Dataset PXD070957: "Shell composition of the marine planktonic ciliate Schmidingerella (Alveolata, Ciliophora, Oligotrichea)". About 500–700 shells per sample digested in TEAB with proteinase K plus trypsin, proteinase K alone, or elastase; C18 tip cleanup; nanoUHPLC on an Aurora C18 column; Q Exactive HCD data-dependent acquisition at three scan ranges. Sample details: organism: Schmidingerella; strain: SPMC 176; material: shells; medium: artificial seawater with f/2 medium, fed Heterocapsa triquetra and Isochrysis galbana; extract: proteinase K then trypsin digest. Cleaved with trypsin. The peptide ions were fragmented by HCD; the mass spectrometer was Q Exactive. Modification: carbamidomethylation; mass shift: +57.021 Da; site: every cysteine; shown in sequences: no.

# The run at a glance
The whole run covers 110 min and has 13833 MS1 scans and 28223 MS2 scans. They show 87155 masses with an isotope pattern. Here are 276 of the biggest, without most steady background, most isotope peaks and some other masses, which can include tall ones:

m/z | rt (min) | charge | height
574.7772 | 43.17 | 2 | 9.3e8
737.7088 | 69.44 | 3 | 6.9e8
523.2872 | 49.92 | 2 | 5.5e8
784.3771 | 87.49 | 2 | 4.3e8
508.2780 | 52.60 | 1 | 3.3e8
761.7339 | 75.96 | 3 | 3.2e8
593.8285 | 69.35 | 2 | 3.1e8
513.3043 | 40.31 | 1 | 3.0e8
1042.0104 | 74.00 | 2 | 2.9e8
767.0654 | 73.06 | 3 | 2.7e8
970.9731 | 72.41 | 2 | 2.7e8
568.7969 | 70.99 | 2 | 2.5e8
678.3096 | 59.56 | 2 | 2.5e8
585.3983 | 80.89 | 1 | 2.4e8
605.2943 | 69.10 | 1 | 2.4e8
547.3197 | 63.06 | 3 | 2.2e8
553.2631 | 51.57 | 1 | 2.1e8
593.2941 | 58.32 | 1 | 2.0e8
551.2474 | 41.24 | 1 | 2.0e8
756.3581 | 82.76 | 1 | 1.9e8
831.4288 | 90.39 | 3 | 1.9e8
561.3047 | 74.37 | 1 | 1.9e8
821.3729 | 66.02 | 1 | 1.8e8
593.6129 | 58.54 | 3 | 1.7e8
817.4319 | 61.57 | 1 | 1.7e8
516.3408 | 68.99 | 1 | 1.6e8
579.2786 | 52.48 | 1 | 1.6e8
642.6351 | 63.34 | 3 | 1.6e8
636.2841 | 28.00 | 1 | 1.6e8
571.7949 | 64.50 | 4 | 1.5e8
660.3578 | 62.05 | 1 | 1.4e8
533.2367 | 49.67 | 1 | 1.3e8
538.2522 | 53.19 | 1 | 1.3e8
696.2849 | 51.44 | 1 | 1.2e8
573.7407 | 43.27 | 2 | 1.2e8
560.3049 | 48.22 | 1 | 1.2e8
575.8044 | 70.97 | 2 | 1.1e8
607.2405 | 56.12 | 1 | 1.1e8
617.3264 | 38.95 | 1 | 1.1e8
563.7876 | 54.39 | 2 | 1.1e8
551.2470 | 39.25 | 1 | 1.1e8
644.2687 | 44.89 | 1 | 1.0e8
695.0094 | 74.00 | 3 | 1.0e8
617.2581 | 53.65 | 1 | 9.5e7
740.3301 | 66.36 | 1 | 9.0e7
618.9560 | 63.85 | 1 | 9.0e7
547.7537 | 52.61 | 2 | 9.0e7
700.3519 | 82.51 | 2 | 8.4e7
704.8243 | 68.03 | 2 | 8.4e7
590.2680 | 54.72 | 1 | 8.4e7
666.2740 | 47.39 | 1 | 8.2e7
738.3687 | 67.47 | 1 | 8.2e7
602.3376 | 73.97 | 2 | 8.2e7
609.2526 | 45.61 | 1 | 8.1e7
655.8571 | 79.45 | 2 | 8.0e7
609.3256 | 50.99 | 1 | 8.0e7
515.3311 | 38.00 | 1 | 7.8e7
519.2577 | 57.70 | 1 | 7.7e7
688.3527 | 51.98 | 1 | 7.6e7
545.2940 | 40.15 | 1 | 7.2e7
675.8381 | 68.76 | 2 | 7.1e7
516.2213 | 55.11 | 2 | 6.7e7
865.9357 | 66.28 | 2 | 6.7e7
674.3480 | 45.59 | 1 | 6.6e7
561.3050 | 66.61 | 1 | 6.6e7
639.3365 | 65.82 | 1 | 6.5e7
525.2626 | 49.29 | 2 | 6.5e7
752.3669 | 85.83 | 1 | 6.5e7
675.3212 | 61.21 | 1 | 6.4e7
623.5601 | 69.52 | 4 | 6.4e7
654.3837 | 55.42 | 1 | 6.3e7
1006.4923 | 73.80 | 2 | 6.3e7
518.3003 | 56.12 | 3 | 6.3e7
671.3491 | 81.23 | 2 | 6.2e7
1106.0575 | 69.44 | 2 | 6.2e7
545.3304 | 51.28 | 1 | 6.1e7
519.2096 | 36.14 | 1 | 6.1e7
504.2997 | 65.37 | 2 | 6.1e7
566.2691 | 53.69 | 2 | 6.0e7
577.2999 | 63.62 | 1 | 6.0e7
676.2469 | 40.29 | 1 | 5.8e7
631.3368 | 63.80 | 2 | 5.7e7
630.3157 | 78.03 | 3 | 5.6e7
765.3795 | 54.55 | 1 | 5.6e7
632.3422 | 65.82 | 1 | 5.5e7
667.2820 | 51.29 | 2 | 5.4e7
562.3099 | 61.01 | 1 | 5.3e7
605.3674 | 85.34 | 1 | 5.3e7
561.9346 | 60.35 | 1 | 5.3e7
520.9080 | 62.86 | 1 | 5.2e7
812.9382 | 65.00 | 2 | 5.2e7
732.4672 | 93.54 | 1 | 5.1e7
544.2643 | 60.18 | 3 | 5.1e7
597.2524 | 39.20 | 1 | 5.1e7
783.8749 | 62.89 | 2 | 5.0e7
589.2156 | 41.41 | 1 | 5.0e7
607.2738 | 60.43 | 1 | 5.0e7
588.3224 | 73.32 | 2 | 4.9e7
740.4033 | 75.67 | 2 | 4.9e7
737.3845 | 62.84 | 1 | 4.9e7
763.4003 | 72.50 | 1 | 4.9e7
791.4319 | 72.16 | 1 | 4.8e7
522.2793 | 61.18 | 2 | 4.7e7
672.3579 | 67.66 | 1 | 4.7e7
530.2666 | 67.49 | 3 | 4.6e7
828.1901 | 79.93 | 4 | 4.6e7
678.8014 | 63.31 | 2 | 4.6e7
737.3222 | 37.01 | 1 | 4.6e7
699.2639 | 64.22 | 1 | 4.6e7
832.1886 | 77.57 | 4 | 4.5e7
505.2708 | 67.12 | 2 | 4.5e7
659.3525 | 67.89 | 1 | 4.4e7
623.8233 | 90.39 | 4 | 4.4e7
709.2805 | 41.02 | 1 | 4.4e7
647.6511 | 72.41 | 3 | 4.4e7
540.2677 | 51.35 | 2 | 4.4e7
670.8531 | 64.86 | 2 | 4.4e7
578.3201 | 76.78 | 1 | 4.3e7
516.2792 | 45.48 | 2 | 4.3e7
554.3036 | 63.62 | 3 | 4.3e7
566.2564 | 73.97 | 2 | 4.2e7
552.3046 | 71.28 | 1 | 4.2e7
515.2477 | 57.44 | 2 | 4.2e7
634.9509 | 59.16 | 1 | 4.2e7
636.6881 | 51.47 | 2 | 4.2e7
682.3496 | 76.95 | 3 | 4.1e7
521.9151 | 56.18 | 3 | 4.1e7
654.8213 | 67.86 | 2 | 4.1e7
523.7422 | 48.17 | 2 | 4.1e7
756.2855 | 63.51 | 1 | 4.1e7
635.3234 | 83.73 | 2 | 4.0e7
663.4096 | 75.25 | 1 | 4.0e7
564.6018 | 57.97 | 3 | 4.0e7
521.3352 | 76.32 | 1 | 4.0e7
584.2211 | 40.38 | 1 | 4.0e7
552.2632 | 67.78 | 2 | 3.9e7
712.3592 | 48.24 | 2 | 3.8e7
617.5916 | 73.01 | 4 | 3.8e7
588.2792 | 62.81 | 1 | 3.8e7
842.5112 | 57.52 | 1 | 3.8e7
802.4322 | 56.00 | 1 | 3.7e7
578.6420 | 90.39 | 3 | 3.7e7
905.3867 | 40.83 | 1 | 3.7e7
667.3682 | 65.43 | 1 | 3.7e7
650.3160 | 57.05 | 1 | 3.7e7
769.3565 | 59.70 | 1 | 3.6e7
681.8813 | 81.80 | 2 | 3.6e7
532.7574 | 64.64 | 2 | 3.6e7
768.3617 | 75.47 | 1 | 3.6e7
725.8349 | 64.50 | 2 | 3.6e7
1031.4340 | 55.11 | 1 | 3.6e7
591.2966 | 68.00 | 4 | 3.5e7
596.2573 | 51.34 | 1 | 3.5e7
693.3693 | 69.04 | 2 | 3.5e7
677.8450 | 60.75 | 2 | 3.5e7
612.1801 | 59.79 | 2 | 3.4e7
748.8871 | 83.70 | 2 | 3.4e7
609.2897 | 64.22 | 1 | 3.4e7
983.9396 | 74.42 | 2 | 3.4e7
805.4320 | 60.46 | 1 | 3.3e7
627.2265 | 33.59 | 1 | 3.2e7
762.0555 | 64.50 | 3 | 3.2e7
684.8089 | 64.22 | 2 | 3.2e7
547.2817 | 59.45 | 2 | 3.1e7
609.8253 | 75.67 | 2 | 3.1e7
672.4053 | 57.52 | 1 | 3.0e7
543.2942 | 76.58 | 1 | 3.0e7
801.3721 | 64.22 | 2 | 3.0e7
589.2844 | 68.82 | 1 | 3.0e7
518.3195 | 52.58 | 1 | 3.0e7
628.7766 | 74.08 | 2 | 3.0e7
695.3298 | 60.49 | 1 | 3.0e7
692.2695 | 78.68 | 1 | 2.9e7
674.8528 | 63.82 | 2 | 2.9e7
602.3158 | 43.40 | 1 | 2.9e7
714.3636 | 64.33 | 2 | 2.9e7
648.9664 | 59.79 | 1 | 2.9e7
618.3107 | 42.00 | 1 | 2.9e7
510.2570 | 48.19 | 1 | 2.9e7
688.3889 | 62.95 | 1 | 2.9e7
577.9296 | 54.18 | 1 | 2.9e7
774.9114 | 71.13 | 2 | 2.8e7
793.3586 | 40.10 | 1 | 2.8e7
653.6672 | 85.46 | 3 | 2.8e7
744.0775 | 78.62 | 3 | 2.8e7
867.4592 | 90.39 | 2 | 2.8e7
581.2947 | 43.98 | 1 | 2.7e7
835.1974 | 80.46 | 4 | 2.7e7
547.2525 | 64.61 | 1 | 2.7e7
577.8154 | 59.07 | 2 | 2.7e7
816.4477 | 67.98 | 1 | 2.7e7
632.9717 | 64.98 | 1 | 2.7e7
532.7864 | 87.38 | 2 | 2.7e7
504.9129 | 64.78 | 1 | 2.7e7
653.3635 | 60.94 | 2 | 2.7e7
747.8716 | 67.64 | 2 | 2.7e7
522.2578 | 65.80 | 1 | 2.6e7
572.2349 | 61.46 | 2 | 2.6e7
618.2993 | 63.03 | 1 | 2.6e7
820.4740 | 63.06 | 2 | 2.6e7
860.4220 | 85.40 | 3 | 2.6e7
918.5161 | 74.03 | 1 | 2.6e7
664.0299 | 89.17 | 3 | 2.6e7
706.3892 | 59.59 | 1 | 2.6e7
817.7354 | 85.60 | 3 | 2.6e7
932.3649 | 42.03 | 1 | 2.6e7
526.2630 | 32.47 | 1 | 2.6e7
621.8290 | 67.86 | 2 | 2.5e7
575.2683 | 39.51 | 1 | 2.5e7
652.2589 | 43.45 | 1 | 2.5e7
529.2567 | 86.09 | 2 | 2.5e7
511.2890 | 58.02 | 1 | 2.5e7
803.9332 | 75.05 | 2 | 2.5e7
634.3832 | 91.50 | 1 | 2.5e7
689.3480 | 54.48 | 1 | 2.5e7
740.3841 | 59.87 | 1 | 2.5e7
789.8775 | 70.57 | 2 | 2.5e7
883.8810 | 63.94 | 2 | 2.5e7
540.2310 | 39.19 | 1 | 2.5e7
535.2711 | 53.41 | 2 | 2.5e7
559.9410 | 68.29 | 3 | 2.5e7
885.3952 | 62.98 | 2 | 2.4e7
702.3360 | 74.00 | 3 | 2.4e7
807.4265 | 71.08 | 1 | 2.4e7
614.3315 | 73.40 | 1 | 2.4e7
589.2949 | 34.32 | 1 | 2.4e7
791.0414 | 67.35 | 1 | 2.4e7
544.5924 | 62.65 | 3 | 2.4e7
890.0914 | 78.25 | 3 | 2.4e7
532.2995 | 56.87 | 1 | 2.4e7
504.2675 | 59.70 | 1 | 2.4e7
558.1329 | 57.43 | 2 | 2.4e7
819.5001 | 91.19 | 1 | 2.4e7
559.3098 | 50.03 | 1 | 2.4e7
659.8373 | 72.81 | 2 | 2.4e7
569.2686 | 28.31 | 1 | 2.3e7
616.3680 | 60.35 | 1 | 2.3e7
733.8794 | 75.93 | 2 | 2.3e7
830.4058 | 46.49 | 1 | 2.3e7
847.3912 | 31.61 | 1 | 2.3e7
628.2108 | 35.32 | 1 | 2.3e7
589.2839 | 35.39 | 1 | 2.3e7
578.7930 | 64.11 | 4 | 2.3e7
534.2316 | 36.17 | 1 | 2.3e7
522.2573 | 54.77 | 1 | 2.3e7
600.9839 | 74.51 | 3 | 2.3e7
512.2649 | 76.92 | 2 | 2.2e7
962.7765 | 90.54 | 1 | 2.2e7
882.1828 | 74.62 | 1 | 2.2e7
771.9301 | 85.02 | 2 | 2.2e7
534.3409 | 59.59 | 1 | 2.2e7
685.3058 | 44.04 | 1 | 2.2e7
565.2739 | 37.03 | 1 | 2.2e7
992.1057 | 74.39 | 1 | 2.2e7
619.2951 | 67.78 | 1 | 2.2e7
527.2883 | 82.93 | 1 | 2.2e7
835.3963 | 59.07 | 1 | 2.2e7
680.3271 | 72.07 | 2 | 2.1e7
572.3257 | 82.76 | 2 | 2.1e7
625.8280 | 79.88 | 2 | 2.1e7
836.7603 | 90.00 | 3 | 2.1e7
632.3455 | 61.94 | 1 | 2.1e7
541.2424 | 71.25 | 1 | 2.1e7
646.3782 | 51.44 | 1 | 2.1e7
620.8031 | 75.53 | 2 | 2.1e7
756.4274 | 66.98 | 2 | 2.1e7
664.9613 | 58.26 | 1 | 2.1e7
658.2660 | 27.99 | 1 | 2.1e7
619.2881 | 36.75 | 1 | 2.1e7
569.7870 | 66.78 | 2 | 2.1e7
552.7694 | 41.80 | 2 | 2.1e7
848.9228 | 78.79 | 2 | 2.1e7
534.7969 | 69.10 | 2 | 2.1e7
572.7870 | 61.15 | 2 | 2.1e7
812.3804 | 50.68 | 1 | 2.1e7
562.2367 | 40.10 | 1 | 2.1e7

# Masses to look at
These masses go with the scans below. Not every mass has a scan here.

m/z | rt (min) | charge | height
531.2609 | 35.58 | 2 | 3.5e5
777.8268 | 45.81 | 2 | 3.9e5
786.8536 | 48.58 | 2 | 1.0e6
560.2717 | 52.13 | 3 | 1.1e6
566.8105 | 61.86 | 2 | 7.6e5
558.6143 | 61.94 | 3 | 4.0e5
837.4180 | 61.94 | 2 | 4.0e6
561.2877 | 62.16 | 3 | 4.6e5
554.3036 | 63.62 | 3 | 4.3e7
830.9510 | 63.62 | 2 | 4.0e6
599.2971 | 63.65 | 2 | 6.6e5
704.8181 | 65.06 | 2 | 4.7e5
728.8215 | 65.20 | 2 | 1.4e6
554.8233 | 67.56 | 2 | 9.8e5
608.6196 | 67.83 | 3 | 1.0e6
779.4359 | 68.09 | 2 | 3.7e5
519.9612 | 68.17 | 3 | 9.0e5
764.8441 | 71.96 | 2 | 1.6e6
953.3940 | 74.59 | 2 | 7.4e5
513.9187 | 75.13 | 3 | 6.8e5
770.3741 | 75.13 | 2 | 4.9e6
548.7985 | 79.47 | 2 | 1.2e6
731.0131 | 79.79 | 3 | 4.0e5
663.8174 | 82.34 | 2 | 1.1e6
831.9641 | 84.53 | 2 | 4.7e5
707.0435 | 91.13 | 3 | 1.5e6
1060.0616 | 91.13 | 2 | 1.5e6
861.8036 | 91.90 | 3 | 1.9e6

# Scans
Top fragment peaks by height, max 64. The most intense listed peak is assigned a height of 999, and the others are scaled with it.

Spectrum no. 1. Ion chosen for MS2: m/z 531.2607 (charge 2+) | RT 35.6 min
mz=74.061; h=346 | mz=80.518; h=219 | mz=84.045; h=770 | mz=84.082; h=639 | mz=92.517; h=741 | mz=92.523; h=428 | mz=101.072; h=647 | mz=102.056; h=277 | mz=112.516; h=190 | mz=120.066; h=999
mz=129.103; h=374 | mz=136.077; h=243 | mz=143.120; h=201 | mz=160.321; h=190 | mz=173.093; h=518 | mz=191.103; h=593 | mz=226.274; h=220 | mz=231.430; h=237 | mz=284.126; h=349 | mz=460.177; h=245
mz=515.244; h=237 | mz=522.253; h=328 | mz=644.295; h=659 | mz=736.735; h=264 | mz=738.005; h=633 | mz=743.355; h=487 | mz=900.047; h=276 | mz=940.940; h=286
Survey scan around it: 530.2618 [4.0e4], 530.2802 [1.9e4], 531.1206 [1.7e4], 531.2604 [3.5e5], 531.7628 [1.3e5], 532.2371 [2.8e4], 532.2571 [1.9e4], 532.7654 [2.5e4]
Peak assignments:
120.07 y1
191.10 y2
515.24 b4
644.30 b5
743.36 b6
102.06 y1-H2O
173.09 y2-H2O
522.25 prec-H2O++
74.06 imm(T)
84.05 imm(E-H2O)
84.08 imm(K-NH3)
101.07 imm(Q)
Shortlist:
1) KEEQEVQAT 99%

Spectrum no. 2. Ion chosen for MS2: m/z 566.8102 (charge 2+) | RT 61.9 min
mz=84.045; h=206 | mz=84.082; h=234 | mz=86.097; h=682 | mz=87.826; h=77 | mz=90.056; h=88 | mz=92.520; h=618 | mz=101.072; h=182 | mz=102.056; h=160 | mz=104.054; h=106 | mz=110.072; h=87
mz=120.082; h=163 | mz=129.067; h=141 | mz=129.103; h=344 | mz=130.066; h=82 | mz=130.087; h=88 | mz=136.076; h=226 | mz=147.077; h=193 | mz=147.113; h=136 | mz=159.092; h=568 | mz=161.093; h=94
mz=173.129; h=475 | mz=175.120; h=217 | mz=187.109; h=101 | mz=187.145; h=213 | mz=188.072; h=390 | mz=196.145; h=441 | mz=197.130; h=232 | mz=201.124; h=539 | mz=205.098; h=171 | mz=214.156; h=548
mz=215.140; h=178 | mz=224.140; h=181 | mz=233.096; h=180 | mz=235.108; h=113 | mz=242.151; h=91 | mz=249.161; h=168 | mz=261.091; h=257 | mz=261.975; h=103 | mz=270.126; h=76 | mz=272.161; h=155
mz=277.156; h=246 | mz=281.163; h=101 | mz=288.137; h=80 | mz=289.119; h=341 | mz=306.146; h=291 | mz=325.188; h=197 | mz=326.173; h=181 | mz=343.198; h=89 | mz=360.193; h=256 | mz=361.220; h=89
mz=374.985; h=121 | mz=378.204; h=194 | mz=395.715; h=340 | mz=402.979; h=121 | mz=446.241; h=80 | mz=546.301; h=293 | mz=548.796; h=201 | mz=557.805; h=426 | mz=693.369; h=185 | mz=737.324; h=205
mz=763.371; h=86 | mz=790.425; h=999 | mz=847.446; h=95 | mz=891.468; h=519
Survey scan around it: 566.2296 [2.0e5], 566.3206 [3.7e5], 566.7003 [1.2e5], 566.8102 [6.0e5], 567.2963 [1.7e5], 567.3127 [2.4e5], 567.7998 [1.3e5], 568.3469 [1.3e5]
Peak assignments:
175.12 y1
361.22 y3
546.30 y5
693.37 y6
790.43 y7
395.72 y7++
891.47 y8
446.24 y8++
242.15 b2
343.20 b3
224.14 b2-H2O
325.19 b3-H2O
326.17 b3-NH3
101.07 a1
214.16 a2
557.81 prec-H2O++
84.05 imm(Q-NH3)
86.10 imm(L/I)
120.08 imm(F)
Shortlist:
1) QITPFGQSVR 99%

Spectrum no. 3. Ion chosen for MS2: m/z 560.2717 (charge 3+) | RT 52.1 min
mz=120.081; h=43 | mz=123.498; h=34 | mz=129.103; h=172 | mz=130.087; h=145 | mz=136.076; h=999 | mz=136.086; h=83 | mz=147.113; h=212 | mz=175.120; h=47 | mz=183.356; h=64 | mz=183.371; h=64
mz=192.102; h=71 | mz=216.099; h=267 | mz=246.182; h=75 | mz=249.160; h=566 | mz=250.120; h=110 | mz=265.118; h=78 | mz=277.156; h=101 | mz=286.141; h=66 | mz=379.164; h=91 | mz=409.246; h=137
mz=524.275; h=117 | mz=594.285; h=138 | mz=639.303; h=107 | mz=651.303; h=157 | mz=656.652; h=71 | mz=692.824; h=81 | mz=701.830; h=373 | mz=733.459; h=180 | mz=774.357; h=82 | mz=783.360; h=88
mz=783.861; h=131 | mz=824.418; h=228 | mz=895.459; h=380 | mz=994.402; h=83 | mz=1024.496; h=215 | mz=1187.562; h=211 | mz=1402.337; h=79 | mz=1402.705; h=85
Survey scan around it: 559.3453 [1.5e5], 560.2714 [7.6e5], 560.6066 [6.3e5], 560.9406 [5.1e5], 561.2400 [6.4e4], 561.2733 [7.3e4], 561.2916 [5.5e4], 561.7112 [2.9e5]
Peak assignments:
147.11 y1
246.18 y2
409.25 y3
524.28 y4
639.30 y5
824.42 y7
895.46 y8
1024.50 y9
1187.56 y10
594.29 y10++
651.30 y11++
701.83 y12++
783.36 y13++
277.16 b2
129.10 y1-H2O
130.09 y1-NH3
692.82 y12-H2O++
774.36 y13-H2O++
249.16 a2
216.10 int TN
265.12 int YT
379.16 int YTN
136.08 imm(Y)
783.86 y13++ isotope
Shortlist:
1) IYTNYEAGKDDYVK 99%

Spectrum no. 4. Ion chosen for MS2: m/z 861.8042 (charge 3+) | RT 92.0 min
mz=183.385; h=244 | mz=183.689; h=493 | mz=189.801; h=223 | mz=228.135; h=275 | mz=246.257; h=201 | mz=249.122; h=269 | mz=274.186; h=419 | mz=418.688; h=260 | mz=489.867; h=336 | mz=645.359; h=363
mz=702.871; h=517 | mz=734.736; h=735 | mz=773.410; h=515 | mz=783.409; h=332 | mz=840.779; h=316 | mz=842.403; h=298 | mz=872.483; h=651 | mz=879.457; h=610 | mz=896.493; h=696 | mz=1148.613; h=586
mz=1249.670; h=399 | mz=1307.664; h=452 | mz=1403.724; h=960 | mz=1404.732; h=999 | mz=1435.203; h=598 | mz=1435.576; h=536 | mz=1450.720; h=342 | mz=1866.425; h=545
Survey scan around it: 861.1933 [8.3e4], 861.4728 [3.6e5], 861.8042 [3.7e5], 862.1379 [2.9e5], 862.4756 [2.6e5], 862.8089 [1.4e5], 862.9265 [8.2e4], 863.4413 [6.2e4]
Peak assignments: none
Shortlist: no peptide assigned

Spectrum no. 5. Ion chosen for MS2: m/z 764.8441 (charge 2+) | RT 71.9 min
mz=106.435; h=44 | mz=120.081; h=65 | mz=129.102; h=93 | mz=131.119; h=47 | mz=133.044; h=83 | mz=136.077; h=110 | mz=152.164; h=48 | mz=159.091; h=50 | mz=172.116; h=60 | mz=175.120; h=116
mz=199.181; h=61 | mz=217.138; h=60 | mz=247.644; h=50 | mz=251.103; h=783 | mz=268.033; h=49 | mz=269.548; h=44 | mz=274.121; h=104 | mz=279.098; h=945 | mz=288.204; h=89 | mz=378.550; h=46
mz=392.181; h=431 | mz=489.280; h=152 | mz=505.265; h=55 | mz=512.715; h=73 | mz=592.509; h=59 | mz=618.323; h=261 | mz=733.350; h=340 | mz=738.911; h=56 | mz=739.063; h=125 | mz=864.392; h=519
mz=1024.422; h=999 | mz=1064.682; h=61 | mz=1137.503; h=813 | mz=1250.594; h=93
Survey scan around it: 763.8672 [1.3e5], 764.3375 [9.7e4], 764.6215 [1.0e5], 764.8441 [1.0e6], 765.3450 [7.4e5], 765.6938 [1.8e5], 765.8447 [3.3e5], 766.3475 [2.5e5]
Peak assignments:
175.12 y1
288.20 y2
489.28 y4
618.32 y5
733.35 y6
864.39 y7
1024.42 y8
512.72 y8++
1137.50 y9
1250.59 y10
279.10 b2
392.18 b3
505.27 b4
251.10 a2
274.12 int LC
133.04 imm(C(cam))
136.08 imm(Y)
Shortlist:
1) DYILCMDESNLR 99%

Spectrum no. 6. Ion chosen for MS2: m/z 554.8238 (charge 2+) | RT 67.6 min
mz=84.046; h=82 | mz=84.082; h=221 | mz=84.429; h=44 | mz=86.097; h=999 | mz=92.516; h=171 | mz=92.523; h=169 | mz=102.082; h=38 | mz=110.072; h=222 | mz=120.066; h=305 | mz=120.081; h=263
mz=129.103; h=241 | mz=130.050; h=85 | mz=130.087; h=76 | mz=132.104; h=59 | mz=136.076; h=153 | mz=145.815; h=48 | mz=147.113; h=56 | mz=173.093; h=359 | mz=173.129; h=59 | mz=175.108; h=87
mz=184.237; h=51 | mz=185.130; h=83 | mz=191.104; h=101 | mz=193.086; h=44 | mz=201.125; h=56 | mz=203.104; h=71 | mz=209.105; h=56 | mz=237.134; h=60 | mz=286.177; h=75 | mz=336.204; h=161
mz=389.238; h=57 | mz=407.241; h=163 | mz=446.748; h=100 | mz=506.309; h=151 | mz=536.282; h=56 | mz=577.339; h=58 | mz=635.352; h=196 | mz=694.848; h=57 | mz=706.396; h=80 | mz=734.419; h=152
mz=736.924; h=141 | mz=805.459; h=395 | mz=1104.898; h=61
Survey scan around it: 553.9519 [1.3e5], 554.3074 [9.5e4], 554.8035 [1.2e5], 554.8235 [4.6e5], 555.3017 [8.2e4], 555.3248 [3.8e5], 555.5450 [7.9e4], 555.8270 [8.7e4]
Peak assignments:
120.07 y1
191.10 y2
336.20 b3
407.24 b4
506.31 b5
635.35 b6
734.42 b7
805.46 b8
173.09 y2-H2O
286.18 y3-H2O
446.75 y9-H2O++
185.13 int AL
209.11 int HA
237.13 int VH
84.05 imm(E-H2O)
86.10 imm(L/I)
110.07 imm(H)
Shortlist:
1) VVHAVEVALAT 99%

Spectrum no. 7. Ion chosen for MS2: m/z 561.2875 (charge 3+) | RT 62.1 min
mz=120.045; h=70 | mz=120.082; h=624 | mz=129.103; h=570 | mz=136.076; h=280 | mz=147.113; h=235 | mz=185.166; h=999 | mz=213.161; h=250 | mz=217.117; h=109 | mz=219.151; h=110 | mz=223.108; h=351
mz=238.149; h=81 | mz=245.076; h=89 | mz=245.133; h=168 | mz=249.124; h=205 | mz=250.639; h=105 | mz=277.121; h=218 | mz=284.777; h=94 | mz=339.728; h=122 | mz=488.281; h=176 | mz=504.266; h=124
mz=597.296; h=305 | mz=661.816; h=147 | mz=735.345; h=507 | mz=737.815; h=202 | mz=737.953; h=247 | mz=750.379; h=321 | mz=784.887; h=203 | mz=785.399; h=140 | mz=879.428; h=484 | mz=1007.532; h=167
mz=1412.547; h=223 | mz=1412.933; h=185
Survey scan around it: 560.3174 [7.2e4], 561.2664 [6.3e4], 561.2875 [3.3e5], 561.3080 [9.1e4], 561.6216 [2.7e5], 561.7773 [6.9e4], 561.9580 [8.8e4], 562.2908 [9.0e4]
Peak assignments:
147.11 y1
488.28 y4
750.38 y6
879.43 y7
1007.53 y8
504.27 y8++
597.30 y10++
735.35 y12++
784.89 y13++
213.16 b2
661.82 b11++
129.10 y1-H2O
185.17 a2
249.12 int FE-CO
277.12 int FE
120.08 imm(F)
Shortlist:
1) IVFEGEKEFDQNVK 99%

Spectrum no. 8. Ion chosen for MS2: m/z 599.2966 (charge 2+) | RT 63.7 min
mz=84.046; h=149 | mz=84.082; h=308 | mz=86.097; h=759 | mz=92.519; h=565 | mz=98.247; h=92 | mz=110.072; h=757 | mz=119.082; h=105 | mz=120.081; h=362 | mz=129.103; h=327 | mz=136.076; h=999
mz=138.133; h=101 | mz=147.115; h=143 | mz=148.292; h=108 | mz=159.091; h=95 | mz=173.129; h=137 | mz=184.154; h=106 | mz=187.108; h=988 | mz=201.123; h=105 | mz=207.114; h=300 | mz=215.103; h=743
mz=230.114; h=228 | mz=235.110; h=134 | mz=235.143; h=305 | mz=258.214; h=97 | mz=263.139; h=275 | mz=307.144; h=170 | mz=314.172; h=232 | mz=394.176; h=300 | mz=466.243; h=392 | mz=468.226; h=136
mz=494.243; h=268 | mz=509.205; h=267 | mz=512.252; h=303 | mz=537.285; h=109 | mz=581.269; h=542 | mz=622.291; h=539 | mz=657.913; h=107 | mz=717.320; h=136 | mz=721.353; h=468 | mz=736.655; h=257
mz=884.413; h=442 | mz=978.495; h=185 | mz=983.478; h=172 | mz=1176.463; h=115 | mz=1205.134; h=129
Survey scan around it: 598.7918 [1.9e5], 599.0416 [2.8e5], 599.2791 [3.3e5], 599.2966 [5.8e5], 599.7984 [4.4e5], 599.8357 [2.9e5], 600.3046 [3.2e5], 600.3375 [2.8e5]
Peak assignments:
147.12 y1
307.14 y2
394.18 y3
509.21 y4
622.29 y5
721.35 y6
884.41 y7
983.48 y8
215.10 b2
314.17 b3
129.10 y1-H2O
187.11 a2
235.14 int VY-CO
263.14 int VY
84.08 imm(K-NH3)
86.10 imm(L/I)
136.08 imm(Y)
Shortlist:
1) DVVYVIDSCK 99%

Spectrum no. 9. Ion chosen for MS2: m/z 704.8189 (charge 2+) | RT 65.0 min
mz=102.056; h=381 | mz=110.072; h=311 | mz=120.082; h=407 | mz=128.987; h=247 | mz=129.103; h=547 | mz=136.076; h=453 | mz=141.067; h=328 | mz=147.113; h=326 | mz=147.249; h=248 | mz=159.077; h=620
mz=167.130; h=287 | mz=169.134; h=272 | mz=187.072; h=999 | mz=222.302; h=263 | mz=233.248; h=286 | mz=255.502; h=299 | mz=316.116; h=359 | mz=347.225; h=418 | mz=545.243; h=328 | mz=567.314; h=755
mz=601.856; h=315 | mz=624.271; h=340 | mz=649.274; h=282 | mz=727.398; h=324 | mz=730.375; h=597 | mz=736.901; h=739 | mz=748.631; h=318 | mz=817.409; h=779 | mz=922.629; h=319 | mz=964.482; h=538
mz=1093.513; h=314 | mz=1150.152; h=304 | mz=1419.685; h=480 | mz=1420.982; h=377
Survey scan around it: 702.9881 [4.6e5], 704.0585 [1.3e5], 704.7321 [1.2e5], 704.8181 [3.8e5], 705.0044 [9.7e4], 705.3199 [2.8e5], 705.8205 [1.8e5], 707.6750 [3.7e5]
Peak assignments:
147.11 y1
347.23 y3
567.31 y5
730.38 y6
817.41 y7
964.48 y8
1093.51 y9
187.07 b2
316.12 b3
129.10 y1-H2O
159.08 a2
102.06 imm(E)
120.08 imm(F)
136.08 imm(Y)
Shortlist:
1) GEEEFSYGYSLK 99%

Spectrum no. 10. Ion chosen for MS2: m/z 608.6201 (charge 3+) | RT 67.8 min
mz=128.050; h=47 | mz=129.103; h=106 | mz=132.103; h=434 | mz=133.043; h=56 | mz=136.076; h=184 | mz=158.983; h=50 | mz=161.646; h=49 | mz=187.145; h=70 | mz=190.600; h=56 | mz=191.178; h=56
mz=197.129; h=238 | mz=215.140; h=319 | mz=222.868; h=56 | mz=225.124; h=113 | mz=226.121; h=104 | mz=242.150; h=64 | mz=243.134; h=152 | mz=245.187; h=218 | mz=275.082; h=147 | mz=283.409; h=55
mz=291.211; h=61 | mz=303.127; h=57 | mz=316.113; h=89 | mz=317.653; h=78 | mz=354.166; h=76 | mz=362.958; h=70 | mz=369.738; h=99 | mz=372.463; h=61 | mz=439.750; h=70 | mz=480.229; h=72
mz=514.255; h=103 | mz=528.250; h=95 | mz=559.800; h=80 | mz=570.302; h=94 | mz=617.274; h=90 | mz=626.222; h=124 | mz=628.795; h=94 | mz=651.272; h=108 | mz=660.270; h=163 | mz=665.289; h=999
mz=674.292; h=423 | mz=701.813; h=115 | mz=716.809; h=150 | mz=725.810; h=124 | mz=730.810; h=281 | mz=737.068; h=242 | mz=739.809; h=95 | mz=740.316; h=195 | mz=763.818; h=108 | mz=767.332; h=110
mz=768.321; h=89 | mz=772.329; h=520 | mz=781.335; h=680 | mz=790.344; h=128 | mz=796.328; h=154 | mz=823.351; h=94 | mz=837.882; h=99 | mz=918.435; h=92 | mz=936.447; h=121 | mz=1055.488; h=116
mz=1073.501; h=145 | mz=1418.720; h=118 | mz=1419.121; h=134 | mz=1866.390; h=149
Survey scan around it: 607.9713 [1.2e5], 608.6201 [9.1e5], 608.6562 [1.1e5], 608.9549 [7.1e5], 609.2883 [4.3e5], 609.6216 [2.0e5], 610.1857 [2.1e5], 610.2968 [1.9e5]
Peak assignments:
132.10 y1
245.19 y2
243.13 b2
823.35 b7
936.45 b8
1073.50 b9
617.27 b10++
674.29 b11++
739.81 b12++
790.34 b13++
225.12 b2-H2O
354.17 b3-H2O
918.44 b8-H2O
1055.49 b9-H2O
528.25 b9-H2O++
665.29 b11-H2O++
730.81 b12-H2O++
781.34 b13-H2O++
837.88 b14-H2O++
215.14 a2
275.08 int CN
133.04 imm(C(cam))
Shortlist:
1) ELEEQHGIHCNMTLL 99%

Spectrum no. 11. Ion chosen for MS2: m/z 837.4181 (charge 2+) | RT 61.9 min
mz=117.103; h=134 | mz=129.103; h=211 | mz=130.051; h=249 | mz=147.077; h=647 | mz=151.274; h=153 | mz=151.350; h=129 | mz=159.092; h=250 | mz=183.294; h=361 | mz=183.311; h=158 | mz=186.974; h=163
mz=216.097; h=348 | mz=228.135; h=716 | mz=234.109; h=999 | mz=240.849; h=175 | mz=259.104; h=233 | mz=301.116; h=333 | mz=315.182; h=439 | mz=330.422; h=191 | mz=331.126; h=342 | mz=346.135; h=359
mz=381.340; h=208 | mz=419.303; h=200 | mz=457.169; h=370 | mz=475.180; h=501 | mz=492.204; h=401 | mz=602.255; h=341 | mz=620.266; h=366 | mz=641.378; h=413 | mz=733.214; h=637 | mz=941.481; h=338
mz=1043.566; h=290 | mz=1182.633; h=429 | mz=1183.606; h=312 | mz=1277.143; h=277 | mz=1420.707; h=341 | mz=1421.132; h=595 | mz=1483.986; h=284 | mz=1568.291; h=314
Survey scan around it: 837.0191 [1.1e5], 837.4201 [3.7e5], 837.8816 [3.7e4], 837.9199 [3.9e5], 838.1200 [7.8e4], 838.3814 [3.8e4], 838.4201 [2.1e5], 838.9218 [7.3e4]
Peak assignments:
147.08 y1
234.11 y2
492.20 y5
620.27 y6
228.14 b2
641.38 b5
941.48 b8
1182.63 b10
130.05 y1-NH3
216.10 y2-H2O
331.13 y3-NH3
475.18 y5-NH3
602.26 y6-H2O
259.10 int SGN
301.12 int DNA
315.18 int WK
346.14 int SGNS
159.09 imm(W)
Shortlist:
1) VQWKVDNALQSGNSQ 99%

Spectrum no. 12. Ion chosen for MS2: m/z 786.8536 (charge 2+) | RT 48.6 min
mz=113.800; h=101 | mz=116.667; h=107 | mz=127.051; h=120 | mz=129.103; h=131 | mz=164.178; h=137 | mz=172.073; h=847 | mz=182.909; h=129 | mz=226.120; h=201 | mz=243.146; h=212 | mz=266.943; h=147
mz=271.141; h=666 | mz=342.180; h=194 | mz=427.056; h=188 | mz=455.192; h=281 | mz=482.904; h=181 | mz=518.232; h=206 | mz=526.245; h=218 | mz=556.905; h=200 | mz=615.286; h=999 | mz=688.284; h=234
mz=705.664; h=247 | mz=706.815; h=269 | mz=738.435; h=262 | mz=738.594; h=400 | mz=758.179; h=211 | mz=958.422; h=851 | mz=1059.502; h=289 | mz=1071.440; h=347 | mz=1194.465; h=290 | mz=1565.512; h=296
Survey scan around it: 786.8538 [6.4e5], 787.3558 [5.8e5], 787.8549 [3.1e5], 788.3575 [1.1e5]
Peak assignments:
518.23 y5
615.29 y6
172.07 b2
271.14 b3
342.18 b4
958.42 b10
706.82 b14++
243.15 a3
Shortlist:
1) GNVAGDSKNDPPMEAA 90%

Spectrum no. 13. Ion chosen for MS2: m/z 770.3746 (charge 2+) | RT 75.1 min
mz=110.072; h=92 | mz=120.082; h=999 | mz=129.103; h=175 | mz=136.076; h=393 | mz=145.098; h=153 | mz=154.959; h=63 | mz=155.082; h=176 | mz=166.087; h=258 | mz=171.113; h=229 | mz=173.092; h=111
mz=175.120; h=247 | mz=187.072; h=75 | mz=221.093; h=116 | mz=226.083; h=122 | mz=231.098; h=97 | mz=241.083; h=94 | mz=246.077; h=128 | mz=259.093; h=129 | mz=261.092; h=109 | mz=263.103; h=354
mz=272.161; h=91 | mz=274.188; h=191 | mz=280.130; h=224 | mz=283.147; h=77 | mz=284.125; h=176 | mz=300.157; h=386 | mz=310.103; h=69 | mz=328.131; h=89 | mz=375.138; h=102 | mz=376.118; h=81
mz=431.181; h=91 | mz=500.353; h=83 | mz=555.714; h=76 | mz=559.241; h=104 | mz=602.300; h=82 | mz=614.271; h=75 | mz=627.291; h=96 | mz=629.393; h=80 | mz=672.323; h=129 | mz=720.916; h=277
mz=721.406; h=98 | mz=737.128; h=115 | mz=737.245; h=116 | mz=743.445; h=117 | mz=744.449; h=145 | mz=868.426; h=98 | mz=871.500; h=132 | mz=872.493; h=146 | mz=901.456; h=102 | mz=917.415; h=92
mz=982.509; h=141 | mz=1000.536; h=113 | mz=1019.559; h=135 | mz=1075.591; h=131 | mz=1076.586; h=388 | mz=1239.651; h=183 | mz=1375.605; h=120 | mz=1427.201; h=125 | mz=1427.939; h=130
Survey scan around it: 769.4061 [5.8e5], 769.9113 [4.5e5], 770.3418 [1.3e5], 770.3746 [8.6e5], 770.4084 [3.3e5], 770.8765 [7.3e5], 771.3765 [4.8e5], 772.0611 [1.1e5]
Peak assignments:
166.09 y1
280.13 y2
868.43 y7
173.09 b2
431.18 b4
559.24 b5
672.32 b6
901.46 b8
1000.54 b9
263.10 y2-NH3
155.08 b2-H2O
284.13 b3-H2O
145.10 a2
375.14 int MEN
120.08 imm(F)
Shortlist:
1) ATEEQLKTVMENF 99%

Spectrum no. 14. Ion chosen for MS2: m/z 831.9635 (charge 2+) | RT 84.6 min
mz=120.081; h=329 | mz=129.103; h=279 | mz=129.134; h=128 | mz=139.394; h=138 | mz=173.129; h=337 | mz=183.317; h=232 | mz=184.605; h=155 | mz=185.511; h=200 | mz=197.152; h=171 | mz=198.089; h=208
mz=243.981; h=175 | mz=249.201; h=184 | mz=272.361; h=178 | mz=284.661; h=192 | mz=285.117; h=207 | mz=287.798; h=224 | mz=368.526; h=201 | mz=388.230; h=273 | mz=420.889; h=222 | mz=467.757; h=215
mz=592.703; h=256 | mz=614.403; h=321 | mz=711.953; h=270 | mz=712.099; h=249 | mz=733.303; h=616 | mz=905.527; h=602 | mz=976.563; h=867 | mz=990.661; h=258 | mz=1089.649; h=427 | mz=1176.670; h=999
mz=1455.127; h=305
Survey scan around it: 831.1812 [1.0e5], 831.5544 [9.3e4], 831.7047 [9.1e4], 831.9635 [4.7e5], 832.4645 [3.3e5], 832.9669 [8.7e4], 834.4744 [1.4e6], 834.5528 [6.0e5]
Peak assignments:
388.23 y3
614.40 y5
905.53 y7
976.56 y8
1089.65 y9
198.09 b3-H2O
Shortlist:
1) GSAASISLAQYLINVR 90%

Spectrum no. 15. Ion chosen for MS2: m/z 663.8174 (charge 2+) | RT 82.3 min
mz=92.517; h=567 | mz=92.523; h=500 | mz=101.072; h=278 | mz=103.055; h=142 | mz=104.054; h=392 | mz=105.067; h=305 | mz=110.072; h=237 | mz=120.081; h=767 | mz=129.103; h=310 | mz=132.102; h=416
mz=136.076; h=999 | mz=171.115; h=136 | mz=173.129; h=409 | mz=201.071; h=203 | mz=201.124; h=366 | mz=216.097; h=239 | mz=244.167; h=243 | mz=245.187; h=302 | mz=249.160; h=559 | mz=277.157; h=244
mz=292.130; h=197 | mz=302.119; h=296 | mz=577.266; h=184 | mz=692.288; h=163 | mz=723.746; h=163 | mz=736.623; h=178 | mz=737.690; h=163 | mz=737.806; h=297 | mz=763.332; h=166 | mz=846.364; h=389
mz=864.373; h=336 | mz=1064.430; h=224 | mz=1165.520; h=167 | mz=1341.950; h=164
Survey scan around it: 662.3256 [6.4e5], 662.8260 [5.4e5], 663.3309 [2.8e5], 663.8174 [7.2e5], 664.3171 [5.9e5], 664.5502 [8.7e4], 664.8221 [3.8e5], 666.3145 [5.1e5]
Peak assignments:
132.10 y1
245.19 y2
277.16 b2
577.27 b5
692.29 b6
763.33 b7
864.37 b8
846.36 b8-H2O
1064.43 b10-H2O
249.16 a2
171.12 int LG
173.13 int SI-CO
201.12 int SI
101.07 imm(Q)
104.05 imm(M)
136.08 imm(Y)
Shortlist:
1) YLGDQDATMSIL 99%

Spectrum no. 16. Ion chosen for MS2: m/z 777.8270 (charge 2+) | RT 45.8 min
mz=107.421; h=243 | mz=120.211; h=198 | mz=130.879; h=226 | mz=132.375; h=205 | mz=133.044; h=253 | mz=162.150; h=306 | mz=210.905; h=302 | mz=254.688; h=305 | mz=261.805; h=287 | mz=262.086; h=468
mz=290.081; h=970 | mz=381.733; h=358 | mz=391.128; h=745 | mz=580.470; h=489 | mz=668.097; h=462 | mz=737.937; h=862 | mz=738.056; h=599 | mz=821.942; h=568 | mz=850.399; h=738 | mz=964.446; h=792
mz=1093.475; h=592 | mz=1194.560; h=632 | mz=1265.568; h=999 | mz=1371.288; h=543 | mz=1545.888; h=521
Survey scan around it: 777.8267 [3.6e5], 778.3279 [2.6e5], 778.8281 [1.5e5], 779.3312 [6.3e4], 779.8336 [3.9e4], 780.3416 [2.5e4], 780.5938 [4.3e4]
Peak assignments:
850.40 y7
964.45 y8
1093.48 y9
1265.57 y11
290.08 b2
391.13 b3
133.04 a1
262.09 a2
Shortlist:
1) CETAENTEECIAK 90%

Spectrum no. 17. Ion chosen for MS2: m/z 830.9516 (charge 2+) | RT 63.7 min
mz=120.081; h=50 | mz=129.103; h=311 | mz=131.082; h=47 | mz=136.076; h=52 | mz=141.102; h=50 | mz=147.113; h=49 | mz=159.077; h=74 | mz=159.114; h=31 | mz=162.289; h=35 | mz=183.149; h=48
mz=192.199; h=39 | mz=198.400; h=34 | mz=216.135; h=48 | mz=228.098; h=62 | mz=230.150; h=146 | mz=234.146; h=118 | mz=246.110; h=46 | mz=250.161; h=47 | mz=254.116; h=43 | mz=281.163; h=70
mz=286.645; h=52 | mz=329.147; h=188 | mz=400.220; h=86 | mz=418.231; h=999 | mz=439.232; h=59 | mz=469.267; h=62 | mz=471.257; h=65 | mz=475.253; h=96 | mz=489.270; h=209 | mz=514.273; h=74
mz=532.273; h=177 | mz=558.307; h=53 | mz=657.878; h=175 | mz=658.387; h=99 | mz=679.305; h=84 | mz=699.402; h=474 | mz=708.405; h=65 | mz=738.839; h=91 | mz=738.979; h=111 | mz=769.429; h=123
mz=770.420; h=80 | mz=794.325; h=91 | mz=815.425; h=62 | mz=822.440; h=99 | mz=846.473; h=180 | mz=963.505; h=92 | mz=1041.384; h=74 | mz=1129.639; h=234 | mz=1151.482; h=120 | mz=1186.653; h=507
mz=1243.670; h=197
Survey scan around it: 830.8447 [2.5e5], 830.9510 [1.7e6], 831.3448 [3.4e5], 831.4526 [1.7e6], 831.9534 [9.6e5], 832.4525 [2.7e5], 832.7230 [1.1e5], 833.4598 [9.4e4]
Peak assignments:
147.11 y1
234.15 y2
418.23 y4
489.27 y5
699.40 y7
846.47 y8
1129.64 y11
1186.65 y12
657.88 y13++
708.41 y14++
159.08 b2
246.11 b3
475.25 b5
532.27 b6
815.43 b9
1243.67 b13
129.10 y1-H2O
216.14 y2-H2O
400.22 y4-H2O
471.26 y5-H2O
228.10 b3-H2O
329.15 b4-H2O
131.08 a2
822.44 prec-NH3++
230.15 int TK
120.08 imm(F)
Shortlist:
1) SASTKGPSVFPLAPSSK 99%

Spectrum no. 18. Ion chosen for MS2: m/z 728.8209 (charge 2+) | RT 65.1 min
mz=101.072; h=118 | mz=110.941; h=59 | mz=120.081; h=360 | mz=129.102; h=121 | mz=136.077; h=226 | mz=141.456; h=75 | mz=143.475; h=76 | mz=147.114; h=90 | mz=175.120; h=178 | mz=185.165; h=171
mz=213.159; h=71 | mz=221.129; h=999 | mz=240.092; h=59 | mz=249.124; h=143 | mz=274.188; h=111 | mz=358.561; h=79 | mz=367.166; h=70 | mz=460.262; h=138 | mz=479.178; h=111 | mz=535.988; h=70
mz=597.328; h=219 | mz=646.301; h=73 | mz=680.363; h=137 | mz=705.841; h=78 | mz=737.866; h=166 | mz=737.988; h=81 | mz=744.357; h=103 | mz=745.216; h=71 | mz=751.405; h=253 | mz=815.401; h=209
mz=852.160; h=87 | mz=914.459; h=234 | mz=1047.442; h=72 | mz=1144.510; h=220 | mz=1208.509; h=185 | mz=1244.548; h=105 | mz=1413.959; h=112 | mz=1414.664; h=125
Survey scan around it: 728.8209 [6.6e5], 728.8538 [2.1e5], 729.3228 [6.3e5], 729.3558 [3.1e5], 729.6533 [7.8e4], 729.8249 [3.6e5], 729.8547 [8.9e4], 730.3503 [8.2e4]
Peak assignments:
175.12 y1
274.19 y2
460.26 y3
597.33 y4
744.36 y5
815.40 y6
1208.51 y9
249.12 b2
479.18 b4
680.36 y5-CH4SO
751.41 y6-CH4SO
221.13 a2
120.08 imm(F)
136.08 imm(Y)
Shortlist:
1) TFDDYAM(ox)HWVR 99%

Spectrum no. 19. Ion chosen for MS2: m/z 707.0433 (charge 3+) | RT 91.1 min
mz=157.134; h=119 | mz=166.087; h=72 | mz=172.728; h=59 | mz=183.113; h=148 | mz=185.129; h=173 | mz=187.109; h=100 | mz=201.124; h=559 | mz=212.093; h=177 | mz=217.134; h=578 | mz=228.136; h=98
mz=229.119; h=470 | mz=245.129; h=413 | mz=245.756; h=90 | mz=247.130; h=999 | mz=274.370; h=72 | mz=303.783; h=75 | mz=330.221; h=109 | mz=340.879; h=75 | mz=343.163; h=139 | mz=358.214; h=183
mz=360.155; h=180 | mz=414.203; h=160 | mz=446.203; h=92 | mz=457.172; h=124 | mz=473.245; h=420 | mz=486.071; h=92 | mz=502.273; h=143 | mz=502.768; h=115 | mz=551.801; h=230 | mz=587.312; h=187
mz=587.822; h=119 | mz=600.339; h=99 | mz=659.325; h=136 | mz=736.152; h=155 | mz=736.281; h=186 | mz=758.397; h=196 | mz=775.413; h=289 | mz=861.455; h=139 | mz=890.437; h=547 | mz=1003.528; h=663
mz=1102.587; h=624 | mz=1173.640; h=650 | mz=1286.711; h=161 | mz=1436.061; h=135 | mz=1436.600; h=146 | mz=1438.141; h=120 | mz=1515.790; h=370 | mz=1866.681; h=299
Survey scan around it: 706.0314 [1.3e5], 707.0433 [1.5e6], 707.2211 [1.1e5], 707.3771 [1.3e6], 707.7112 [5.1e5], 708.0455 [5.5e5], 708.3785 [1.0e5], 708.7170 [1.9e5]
Peak assignments:
247.13 y2
775.41 b8
890.44 b9
1003.53 b10
502.27 b10++
1102.59 b11
551.80 b11++
1173.64 b12
587.31 b12++
1286.71 b13
1515.79 b15
758.40 b15++
229.12 y2-H2O
659.33 b7-NH3
157.13 int AI-CO
185.13 int AI
217.13 int PF-CO
228.14 int IN
245.13 int PF
343.16 int IND
358.21 int PFI
360.16 int DPF
414.20 int AIND
Shortlist:
1) AAFNSGKVDIVAINDPFIDL 90%

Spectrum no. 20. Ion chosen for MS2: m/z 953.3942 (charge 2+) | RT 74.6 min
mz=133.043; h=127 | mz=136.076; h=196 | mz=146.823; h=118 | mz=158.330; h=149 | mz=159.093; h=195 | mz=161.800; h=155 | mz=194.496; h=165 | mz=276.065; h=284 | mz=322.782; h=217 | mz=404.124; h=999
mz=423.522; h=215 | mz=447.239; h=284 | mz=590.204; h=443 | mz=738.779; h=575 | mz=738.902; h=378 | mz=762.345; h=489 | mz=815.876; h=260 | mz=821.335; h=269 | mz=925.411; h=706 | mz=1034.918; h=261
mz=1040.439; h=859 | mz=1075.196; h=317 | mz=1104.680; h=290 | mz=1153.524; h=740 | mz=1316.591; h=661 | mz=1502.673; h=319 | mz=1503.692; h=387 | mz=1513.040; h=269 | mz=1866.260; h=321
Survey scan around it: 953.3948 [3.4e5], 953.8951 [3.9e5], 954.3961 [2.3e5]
Peak assignments:
447.24 y3
762.35 y6
925.41 y7
1040.44 y8
1153.52 y9
1316.59 y10
1502.67 y11
815.88 y12++
276.07 b2
404.12 b3
590.20 b4
133.04 a1
136.08 imm(Y)
159.09 imm(W)
Shortlist:
1) CDQWYLDYGEENWK 99%

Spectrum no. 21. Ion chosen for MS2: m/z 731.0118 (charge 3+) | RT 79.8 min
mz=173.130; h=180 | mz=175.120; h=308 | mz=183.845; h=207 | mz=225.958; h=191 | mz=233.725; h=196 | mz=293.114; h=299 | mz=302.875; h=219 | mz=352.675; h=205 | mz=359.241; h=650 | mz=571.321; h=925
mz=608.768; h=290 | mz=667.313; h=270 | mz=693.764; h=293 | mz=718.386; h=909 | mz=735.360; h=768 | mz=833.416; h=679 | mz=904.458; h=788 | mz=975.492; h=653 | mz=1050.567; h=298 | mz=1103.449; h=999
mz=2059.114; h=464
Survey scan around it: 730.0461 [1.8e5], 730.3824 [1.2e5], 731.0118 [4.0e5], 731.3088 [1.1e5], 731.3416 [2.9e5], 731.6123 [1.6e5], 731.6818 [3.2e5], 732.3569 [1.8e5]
Peak assignments:
175.12 y1
359.24 y3
571.32 y5
718.39 y6
833.42 y7
904.46 y8
975.49 y9
1103.45 b9
608.77 b10++
Shortlist:
1) EAIYHEMDNIAADFPDLAR 90%

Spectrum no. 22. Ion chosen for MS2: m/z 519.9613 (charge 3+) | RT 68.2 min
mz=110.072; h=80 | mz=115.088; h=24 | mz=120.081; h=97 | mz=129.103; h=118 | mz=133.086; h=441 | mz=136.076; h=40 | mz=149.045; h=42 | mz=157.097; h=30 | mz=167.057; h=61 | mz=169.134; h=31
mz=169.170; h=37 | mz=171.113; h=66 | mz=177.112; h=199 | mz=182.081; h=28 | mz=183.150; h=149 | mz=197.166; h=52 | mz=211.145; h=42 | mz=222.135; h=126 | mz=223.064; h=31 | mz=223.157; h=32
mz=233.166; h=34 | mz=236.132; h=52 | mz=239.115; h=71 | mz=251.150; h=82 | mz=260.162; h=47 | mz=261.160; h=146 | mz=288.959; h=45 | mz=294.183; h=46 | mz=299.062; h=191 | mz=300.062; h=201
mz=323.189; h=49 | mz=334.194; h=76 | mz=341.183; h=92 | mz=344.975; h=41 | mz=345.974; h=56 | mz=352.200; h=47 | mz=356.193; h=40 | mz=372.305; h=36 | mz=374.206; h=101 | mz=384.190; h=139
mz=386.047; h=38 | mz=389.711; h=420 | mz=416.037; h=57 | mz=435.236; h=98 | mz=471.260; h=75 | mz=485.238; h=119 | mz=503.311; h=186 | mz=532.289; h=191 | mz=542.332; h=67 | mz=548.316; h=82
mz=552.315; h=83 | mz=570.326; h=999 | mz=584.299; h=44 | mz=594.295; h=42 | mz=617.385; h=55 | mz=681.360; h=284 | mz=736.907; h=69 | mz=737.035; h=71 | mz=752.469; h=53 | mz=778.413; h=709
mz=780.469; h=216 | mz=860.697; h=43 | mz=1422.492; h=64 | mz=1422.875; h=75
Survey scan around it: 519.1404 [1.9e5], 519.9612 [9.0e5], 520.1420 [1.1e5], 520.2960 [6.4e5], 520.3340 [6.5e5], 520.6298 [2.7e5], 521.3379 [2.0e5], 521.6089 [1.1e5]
Peak assignments:
384.19 y3
485.24 y4
681.36 y6
341.18 y6++
778.41 y7
389.71 y7++
374.21 b4
471.26 b5
236.13 b5++
570.33 b6
334.19 b7++
780.47 b8
356.19 b4-H2O
552.32 b6-H2O
542.33 a6
752.47 a8
183.15 int PL-CO
211.15 int PL
223.16 int HL-CO
239.12 int TH
251.15 int HL
294.18 int PVP
352.20 int THL
435.24 int PVTH
532.29 int PPVTH
110.07 imm(H)
Shortlist:
1) KASSPVPLPPVTHLD 99%

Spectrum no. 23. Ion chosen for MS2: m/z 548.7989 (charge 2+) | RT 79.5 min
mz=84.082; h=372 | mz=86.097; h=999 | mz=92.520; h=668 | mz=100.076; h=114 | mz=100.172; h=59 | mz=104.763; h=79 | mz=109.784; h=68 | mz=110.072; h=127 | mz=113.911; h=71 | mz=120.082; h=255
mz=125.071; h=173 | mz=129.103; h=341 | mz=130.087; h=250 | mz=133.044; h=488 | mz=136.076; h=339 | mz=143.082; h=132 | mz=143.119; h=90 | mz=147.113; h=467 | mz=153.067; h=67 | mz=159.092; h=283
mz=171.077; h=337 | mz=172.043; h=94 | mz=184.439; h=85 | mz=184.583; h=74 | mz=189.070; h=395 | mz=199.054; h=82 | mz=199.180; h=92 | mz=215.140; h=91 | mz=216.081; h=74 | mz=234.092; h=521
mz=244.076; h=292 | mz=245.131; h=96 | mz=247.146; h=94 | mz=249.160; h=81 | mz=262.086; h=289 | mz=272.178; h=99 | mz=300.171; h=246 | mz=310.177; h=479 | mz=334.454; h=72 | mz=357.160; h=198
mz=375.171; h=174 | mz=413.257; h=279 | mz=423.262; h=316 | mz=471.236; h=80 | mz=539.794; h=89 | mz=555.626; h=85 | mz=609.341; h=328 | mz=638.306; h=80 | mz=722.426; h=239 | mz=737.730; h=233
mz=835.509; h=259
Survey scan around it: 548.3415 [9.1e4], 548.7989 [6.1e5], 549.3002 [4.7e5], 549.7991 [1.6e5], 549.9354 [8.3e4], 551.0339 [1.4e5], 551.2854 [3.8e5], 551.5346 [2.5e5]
Peak assignments:
147.11 y1
310.18 y2
423.26 y3
609.34 y4
722.43 y5
835.51 y6
262.09 b2
375.17 b3
129.10 y1-H2O
130.09 y1-NH3
244.08 b2-H2O
357.16 b3-H2O
133.04 a1
234.09 a2
539.79 prec-H2O++
215.14 int TL
272.18 int LW-CO
300.17 int LW
413.26 int LLW
84.08 imm(K-NH3)
86.10 imm(L/I)
136.08 imm(Y)
159.09 imm(W)
Shortlist:
1) CTLLWLYK 99%

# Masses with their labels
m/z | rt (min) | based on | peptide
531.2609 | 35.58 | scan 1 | KEEQEVQAT
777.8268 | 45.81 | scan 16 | CETAENTEECIAK
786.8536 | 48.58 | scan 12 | GNVAGDSKNDPPMEAA
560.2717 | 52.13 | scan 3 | IYTNYEAGKDDYVK
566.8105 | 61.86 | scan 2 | QITPFGQSVR
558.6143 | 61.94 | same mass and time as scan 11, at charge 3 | VQWKVDNALQSGNSQ
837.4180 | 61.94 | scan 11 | VQWKVDNALQSGNSQ
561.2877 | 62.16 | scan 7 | IVFEGEKEFDQNVK
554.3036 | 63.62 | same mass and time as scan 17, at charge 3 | SASTKGPSVFPLAPSSK
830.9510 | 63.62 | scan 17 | SASTKGPSVFPLAPSSK
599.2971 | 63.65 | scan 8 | DVVYVIDSCK
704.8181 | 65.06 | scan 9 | GEEEFSYGYSLK
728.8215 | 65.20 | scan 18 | TFDDYAM(ox)HWVR
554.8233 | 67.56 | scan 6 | VVHAVEVALAT
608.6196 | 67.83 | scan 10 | ELEEQHGIHCNMTLL
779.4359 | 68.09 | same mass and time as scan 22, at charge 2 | KASSPVPLPPVTHLD
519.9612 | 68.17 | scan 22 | KASSPVPLPPVTHLD
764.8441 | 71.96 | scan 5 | DYILCMDESNLR
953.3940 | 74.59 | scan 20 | CDQWYLDYGEENWK
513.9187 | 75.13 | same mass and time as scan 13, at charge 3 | ATEEQLKTVMENF
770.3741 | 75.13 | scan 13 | ATEEQLKTVMENF
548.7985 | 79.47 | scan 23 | CTLLWLYK
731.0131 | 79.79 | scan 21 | EAIYHEMDNIAADFPDLAR
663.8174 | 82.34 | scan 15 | YLGDQDATMSIL
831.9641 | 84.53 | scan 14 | GSAASISLAQYLINVR
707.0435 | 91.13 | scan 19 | AAFNSGKVDIVAINDPFIDL
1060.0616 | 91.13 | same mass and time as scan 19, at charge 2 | AAFNSGKVDIVAINDPFIDL
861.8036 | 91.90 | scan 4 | unknown